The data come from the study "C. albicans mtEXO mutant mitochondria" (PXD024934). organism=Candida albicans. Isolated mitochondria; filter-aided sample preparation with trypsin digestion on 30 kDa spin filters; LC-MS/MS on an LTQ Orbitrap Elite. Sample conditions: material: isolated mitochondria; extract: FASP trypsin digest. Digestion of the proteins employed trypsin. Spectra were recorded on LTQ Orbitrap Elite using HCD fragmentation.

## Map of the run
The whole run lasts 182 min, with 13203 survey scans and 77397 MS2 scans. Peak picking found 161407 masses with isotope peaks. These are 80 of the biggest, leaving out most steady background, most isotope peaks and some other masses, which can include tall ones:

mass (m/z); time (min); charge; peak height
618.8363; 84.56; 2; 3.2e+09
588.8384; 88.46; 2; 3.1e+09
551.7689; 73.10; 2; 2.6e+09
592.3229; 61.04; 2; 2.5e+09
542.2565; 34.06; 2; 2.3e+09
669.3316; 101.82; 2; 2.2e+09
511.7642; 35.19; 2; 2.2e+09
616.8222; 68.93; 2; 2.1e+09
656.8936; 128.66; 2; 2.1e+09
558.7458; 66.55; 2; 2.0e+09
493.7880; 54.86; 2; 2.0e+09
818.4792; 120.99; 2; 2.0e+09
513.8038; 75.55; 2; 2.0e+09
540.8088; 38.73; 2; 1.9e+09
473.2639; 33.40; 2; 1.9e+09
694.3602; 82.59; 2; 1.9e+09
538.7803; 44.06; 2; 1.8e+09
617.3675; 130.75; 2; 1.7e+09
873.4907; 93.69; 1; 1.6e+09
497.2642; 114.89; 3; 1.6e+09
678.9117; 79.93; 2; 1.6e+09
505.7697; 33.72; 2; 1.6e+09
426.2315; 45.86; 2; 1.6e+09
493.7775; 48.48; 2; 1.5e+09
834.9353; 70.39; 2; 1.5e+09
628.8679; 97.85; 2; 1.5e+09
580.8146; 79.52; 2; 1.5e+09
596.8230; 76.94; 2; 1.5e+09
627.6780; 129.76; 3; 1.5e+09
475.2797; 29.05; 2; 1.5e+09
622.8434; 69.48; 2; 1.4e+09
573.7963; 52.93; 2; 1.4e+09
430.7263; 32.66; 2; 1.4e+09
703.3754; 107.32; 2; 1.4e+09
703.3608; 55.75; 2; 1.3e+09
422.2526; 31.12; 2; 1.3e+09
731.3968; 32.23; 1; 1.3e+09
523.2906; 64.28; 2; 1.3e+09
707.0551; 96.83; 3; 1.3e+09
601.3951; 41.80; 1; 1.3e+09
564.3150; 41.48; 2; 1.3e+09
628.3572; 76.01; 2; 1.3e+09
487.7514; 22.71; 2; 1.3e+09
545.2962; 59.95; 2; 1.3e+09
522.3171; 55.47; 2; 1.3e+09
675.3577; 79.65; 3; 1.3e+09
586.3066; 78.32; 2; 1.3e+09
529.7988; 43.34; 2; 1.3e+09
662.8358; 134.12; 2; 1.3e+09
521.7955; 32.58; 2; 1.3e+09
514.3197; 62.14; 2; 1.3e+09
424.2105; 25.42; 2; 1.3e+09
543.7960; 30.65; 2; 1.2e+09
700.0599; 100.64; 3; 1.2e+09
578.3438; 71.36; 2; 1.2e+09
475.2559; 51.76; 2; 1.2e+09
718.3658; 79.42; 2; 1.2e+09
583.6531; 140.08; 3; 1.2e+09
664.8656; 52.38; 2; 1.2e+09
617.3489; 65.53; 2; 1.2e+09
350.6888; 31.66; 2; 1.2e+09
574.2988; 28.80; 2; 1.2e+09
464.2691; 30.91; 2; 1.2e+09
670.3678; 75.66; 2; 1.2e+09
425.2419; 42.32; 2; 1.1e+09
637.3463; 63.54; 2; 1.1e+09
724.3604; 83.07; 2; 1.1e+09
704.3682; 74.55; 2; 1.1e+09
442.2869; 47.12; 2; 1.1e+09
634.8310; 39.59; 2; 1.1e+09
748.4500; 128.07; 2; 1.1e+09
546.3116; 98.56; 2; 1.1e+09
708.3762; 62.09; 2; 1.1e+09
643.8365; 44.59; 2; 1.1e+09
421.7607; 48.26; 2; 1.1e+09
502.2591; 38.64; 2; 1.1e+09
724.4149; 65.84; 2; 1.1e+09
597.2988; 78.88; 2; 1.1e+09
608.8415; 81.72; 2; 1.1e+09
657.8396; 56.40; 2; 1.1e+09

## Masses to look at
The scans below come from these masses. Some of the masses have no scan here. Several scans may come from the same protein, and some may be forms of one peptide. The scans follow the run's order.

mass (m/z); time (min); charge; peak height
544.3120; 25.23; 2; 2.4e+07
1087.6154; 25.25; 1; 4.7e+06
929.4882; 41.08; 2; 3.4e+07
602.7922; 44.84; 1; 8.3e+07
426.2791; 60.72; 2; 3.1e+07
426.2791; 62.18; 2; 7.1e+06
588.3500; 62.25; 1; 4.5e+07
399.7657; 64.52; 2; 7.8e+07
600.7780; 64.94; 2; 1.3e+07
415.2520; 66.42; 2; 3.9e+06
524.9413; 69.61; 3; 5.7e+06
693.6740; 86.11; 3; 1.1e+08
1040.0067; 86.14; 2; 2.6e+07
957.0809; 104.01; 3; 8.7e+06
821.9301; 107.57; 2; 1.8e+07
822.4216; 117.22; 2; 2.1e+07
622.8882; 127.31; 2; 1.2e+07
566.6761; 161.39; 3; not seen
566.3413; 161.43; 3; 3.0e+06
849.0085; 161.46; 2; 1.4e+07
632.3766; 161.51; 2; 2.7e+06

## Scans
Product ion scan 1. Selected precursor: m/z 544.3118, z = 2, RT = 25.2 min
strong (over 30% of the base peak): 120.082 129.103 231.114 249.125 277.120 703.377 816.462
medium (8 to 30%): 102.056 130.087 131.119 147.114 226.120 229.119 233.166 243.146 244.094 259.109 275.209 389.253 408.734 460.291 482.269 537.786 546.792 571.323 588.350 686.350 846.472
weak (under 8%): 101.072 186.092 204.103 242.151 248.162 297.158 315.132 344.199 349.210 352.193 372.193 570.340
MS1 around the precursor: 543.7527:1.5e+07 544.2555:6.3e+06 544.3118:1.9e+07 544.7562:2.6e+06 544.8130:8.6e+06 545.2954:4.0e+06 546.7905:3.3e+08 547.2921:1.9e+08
Rank 1: LQQQQLTTK (confidence 0.90)
Matched peaks:
129.103 → y1-H2O+
147.114 → y1+
130.087 → y1-NH3+
846.472 → y7+
101.072 → immonium Q
242.151 → b2+
248.162 → y2+
349.210 → y3+

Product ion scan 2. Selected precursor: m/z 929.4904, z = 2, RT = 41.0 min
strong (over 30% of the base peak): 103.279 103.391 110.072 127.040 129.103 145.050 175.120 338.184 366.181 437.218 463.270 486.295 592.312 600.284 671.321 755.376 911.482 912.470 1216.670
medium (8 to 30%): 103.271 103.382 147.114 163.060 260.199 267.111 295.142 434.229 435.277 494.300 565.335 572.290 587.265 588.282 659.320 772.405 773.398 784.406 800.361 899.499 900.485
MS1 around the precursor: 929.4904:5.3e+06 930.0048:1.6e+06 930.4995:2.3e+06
Rank 1: unidentified

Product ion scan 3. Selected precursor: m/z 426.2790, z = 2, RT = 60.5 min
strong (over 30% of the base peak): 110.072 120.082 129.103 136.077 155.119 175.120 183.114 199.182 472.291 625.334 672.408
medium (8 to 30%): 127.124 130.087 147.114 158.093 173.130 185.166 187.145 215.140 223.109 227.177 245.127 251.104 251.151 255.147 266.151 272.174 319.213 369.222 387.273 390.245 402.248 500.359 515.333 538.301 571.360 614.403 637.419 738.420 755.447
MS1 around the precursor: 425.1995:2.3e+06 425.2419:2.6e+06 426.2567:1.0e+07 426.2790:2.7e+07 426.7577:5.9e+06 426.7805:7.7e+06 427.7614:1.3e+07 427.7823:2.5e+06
Rank 1: LHTIVLR (confidence 0.90)
Matched peaks:
110.072 → immonium H
175.120 → y1+
500.359 → y4+
158.093 → y1-NH3+
387.273 → y3+
251.151 → b2+

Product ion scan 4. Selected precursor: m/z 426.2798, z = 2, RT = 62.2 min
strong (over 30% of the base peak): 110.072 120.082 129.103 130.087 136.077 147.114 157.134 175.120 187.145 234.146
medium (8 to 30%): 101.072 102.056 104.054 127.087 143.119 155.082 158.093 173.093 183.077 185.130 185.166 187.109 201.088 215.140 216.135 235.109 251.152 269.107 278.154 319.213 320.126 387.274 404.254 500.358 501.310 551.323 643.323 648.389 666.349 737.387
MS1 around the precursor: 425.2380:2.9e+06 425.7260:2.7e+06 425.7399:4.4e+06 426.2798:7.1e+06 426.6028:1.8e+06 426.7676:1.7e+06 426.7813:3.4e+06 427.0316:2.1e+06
The same precursor as scan 3, but 2 min later. Shared peaks include scan 3's b2+, y1+, y3+ and y4+.
Rank 1: LHTIVLR (confidence 0.95)
Matched peaks:
110.072 → immonium H
175.120 → y1+
251.152 → b2+
500.358 → y4+
387.274 → y3+
158.093 → y1-NH3+

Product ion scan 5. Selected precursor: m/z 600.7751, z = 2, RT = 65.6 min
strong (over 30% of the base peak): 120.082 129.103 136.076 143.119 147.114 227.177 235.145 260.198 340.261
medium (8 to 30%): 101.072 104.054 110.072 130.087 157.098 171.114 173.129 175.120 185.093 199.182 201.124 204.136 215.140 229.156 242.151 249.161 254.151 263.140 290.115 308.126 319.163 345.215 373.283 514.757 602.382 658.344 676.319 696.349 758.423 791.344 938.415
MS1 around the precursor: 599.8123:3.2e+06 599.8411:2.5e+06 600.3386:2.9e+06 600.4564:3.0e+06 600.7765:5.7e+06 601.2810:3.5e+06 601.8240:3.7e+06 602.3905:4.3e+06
Rank 1: VYFDVEEDGK (confidence 0.99)
Matched peaks:
136.076 → immonium Y
235.145 → a2+
147.114 → y1+
129.103 → y1-H2O+
120.082 → immonium F
938.415 → y8+
130.087 → y1-NH3+
263.140 → b2+
204.136 → y2+
791.344 → y7+
319.163 → y3+
676.319 → y6+

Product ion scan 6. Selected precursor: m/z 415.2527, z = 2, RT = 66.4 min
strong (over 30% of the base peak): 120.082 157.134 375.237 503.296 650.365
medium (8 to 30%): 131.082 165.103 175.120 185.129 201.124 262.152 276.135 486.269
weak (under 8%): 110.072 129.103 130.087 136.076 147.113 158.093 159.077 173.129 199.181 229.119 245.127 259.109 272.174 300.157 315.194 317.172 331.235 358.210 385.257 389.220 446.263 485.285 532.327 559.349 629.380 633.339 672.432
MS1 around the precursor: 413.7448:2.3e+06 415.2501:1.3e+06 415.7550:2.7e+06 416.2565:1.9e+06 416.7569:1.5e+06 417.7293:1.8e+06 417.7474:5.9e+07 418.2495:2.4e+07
Rank 1: ISPFLPR (confidence 0.99)
Matched peaks:
120.082 → immonium F
175.120 → y1+
201.124 → b2+
532.327 → y4+
385.257 → y3+
158.093 → y1-NH3+
629.380 → y5+
315.194 → y5++
272.174 → y2+
173.129 → a2+

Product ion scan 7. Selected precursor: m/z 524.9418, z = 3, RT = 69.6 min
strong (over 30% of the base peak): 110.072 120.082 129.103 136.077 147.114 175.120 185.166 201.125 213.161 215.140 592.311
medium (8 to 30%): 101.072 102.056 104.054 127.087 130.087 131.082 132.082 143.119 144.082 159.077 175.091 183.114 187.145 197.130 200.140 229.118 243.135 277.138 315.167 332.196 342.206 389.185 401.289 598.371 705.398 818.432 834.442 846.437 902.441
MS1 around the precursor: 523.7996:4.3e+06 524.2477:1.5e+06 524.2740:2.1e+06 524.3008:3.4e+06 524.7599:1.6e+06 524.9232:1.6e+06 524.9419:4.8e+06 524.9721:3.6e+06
Rank 1: ASTLQAVDFEHNIK (confidence 0.60)
Matched peaks:
129.103 → y1-H2O+
120.082 → immonium F
147.114 → y1+
110.072 → immonium H
102.056 → immonium E
101.072 → immonium Q
130.087 → y1-NH3+
159.077 → b2+
131.082 → a2+
902.441 → y7+

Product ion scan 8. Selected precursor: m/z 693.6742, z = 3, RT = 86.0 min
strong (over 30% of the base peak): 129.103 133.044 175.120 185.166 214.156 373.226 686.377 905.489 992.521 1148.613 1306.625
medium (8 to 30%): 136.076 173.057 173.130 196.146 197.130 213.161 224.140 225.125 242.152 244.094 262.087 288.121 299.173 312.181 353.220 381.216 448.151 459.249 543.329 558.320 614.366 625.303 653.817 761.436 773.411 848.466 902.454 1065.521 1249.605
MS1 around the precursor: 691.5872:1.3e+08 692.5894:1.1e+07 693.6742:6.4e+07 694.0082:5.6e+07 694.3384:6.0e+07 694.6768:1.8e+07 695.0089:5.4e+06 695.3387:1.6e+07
Rank 1: VLC[+57.0215]TGELGPSYENTVFHR (confidence 0.99)
Matched peaks:
185.166 → a2+
175.120 → y1+
133.044 → immonium C(cam)
1306.625 → y11+
459.249 → y3+
213.161 → b2+
773.411 → y6+
136.076 → immonium Y
1249.605 → y10+
902.454 → y7+
653.817 → y11++
625.303 → y10++
312.181 → y2+
1065.521 → y8+
288.121 → int. TGE
448.151 → int. C[+57.0215]TGE
558.320 → y4+

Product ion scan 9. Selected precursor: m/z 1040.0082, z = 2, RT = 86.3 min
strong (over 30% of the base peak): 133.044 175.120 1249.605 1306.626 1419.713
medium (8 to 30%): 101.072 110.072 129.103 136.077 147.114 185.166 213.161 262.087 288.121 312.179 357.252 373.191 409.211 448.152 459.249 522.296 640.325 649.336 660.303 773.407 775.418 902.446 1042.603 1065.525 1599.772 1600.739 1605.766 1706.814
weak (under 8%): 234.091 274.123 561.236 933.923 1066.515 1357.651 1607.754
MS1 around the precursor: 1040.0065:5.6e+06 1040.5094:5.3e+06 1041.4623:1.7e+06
The same neutral mass as scan 8, at another charge and at about the same time. Recurring here: that scan's y1+, y2+, y3+, y6+, y7+, y8+, y10+ and y11+.
Rank 1: VLC[+57.0215]TGELGPSYENTVFHR (confidence 0.99)
Matched peaks:
1306.626 → y11+
1249.605 → y10+
133.044 → immonium C(cam)
1419.713 → y12+
175.120 → y1+
459.249 → y3+
185.166 → a2+
448.152 → int. C[+57.0215]TGE
312.179 → y2+
373.191 → b3+
213.161 → b2+
773.407 → y6+
1605.766 → y14+
136.077 → immonium Y
110.072 → immonium H
902.446 → y7+
262.087 → int. C[+57.0215]T
1706.814 → y15+
288.121 → int. TGE
660.303 → b6+
1065.525 → y8+
234.091 → int. C[+57.0215]T-CO
274.123 → int. LC[+57.0215]
933.923 → y16++

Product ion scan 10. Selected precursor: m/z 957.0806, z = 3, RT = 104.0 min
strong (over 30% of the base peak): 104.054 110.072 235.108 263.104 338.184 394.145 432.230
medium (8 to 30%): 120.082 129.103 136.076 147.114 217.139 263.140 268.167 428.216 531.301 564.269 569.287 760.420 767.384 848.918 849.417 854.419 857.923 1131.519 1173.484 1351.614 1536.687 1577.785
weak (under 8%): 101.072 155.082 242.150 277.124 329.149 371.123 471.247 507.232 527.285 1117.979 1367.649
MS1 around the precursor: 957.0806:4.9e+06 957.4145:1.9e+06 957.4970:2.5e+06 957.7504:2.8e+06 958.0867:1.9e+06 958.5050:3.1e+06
Rank 1: DFMIQSGDFEYGQGYGGYSPTHNNGK (confidence 0.90)
Matched peaks:
263.104 → b2+
235.108 → a2+
432.230 → y4+
394.145 → b3+
104.054 → immonium M
110.072 → immonium H
120.082 → immonium F
136.076 → immonium Y
767.384 → y7+
1131.519 → y11+
1351.614 → y13+
854.419 → y8+
129.103 → y1-H2O+
147.114 → y1+
1173.484 → y22-NH3++
569.287 → y5+
1536.687 → y15+
101.072 → immonium Q
1117.979 → y21++
242.150 → int. IQ
507.232 → b4+

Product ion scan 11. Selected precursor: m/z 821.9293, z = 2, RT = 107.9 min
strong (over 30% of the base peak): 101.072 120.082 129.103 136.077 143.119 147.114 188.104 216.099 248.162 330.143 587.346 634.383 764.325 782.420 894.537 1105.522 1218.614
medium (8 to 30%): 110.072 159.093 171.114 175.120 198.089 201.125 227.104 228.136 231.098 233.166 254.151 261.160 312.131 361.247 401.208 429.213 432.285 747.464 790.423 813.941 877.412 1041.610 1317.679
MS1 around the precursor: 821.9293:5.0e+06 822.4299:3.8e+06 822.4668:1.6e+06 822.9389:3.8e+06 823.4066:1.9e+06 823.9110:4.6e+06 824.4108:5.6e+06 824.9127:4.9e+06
Rank 1: NTNGSQFFITTALTK (confidence 0.99)
Matched peaks:
216.099 → b2+
101.072 → immonium Q
120.082 → immonium F
330.143 → b3+
147.114 → y1+
129.103 → y1-H2O+
248.162 → y2+
894.537 → y8+
634.383 → y6+
188.104 → a2+
1041.610 → y9+
361.247 → y3+
747.464 → y7+
198.089 → b2-H2O+
312.131 → b3-H2O+
432.285 → y4+

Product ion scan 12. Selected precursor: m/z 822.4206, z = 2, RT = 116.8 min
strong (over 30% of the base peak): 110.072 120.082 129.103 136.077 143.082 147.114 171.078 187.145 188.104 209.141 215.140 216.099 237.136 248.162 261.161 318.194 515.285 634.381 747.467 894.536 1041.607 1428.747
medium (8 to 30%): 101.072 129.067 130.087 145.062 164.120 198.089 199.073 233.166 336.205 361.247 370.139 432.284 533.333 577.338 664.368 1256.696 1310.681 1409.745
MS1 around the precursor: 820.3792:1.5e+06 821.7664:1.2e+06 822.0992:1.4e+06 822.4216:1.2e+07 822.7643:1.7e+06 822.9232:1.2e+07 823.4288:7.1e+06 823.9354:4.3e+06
Compared with scan 11, this peptide measures about 0.98 Da heavier. Shared peaks include scan 11's y1+, y2+, y3+, y4+, y6+, y7+, y8+ and y9+.
Rank 1: NTN[+0.9840]GSQFFITTALTK (confidence 0.98)
Matched peaks:
634.381 → y6+
188.104 → a2+
120.082 → immonium F
894.536 → y8+
216.099 → b2+
147.114 → y1+
1041.607 → y9+
747.467 → y7+
248.162 → y2+
129.103 → y1-H2O+
215.140 → int. IT
261.161 → int. FI
1428.747 → y13+
187.145 → int. IT-CO
130.087 → y1-NH3+
533.333 → y5+
432.284 → y4+
361.247 → y3+
233.166 → int. FI-CO
145.062 → int. GS
101.072 → immonium Q
198.089 → b2-H2O+
199.073 → b2-NH3+
1256.696 → y11+
370.139 → b4-H2O+

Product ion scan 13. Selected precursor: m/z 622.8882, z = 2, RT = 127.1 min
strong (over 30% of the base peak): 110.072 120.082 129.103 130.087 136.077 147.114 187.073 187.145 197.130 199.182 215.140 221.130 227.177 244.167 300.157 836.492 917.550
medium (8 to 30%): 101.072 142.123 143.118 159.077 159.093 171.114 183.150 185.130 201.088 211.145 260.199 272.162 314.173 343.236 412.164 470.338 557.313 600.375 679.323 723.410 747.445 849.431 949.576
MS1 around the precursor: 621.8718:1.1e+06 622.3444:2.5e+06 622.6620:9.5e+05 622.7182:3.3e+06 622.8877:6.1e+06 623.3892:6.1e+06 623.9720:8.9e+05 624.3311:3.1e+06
Rank 1: ITIGLFGTVVPK (confidence 0.99)
Matched peaks:
120.082 → immonium F
244.167 → y2+
187.145 → a2+
215.140 → b2+
147.114 → y1+
129.103 → y1-H2O+
197.130 → b2-H2O+
130.087 → y1-NH3+
917.550 → y9+
272.162 → int. TIG
159.077 → int. GT
747.445 → y7+
600.375 → y6+
143.118 → int. IG-CO
171.114 → int. IG
343.236 → y3+

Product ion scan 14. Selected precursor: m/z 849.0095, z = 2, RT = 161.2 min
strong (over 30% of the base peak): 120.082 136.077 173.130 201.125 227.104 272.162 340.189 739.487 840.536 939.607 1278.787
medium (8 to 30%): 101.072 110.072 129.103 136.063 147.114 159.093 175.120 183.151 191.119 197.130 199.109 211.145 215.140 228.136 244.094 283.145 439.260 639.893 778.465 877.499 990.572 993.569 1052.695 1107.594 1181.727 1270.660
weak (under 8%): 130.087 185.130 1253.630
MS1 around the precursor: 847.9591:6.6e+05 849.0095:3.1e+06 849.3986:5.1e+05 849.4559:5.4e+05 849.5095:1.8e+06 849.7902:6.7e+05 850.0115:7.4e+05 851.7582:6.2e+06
Rank 1: SIAFPELVTPAVLALR (confidence 0.99)
Matched peaks:
201.125 → b2+
1278.787 → y12+
272.162 → b3+
120.082 → immonium F
173.130 → a2+
227.104 → int. PE
840.536 → y8+
739.487 → y7+
340.189 → int. PEL
939.607 → y9+
175.120 → y1+
1052.695 → y10+
199.109 → int. TP
439.260 → int. PELV
1181.727 → y11+
639.893 → y12++
185.130 → int. IA

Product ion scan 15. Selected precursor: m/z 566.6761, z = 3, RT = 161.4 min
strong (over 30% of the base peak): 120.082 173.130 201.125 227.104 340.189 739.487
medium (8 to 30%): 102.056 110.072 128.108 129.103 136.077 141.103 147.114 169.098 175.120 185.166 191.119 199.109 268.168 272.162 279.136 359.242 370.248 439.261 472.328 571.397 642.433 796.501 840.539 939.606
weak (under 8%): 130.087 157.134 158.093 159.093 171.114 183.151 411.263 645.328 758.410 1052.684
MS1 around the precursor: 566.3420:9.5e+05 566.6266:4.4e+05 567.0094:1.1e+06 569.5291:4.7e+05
Rank 1: SIAFPELVTPAVLALR via the M+1 peak (confidence 0.99)
Matched peaks:
173.130 → a2+
739.487 → y7+
227.104 → int. PE
120.082 → immonium F
201.125 → b2+
340.189 → int. PEL
272.162 → b3+
642.433 → y6+
840.539 → y8+
571.397 → y5+
472.328 → y4+
169.098 → int. PA
370.248 → y7++
175.120 → y1+
199.109 → int. TP
359.242 → y3+
141.103 → int. PA-CO
268.168 → int. PAV
939.606 → y9+
439.261 → int. PELV
102.056 → immonium E
171.114 → int. AV
645.328 → b6+
1052.684 → y10+
158.093 → y1-NH3+
758.410 → b7+
411.263 → int. LVTP

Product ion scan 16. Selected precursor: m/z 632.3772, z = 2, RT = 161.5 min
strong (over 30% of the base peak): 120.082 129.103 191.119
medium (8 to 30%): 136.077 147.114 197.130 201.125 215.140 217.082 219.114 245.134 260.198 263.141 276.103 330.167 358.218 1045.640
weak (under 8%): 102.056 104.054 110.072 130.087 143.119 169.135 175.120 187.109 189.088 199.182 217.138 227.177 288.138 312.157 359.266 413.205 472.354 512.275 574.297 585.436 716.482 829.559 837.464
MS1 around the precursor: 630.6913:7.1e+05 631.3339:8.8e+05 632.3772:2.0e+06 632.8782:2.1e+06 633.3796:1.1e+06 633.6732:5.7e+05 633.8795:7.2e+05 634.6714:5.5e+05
Rank 1: AFSELMLLVLK (confidence 0.99)
Matched peaks:
120.082 → immonium F
191.119 → a2+
129.103 → y1-H2O+
219.114 → b2+
260.198 → y2+
147.114 → y1+
217.082 → int. SE
1045.640 → y9+
330.167 → int. SEL
245.134 → int. LM
358.218 → int. LML
217.138 → int. LM-CO
189.088 → int. SE-CO
102.056 → immonium E
359.266 → y3+
130.087 → y1-NH3+
716.482 → y6+
199.182 → int. LL-CO
472.354 → y4+
829.559 → y7+
312.157 → int. SEL-H2O
104.054 → immonium M
227.177 → int. LL
288.138 → b3-H2O+
585.436 → y5+

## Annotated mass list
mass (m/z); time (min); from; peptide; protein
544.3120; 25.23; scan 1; LQQQQLTTK; CAALFM_CR04920WA
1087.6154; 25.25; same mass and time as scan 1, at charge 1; LQQQQLTTK; CAALFM_CR04920WA
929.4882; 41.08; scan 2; unknown; -
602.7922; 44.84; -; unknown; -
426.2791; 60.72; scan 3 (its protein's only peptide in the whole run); LHTIVLR; Fungal specific transcription factor domain family protein (A0A8H6F4Q2) (rests on one peptide)
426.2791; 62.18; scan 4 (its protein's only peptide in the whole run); LHTIVLR; Fungal specific transcription factor domain family protein (A0A8H6F4Q2) (rests on one peptide)
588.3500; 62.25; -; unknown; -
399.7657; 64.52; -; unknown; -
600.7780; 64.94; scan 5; VYFDVEEDGK; cypB
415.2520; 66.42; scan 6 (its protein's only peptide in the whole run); ISPFLPR; S-adenosylmethionine-dependent methyltransferase (A0A1D8PSP9) (rests on one peptide)
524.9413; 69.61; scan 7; ASTLQAVDFEHNIK (uncertain); NOC2, if the peptide is right
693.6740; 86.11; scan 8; VLC[+57.0215]TGELGPSYENTVFHR; cypB
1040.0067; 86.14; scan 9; VLC[+57.0215]TGELGPSYENTVFHR; cypB
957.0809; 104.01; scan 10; DFMIQSGDFEYGQGYGGYSPTHNNGK; cypB
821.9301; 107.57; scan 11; NTNGSQFFITTALTK; cypB
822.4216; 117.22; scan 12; NTN[+0.9840]GSQFFITTALTK; cypB
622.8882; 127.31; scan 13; ITIGLFGTVVPK; cypB
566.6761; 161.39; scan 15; SIAFPELVTPAVLALR via the M+1 peak; NOC2
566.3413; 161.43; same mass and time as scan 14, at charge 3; SIAFPELVTPAVLALR; NOC2
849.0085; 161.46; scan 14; SIAFPELVTPAVLALR; NOC2
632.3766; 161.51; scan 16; AFSELMLLVLK; NOC2

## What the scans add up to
- Scans 5, 8, 9, 10, 11, 12 and 13: 5 peptides of Peptidyl-prolyl cis-trans isomerase (cypB, A0A8H6F4I1). These scans cover residues 56-65, 70-81, 88-105, 109-134 and 158-172 of its 229 residues.
- Scans 14, 15 and 16: 2 peptides of mRNA-binding ribosome synthesis protein (NOC2, Q59M49). These scans cover residues 234-244 and 584-599 of its 714 residues. Scan 7 may belong here too.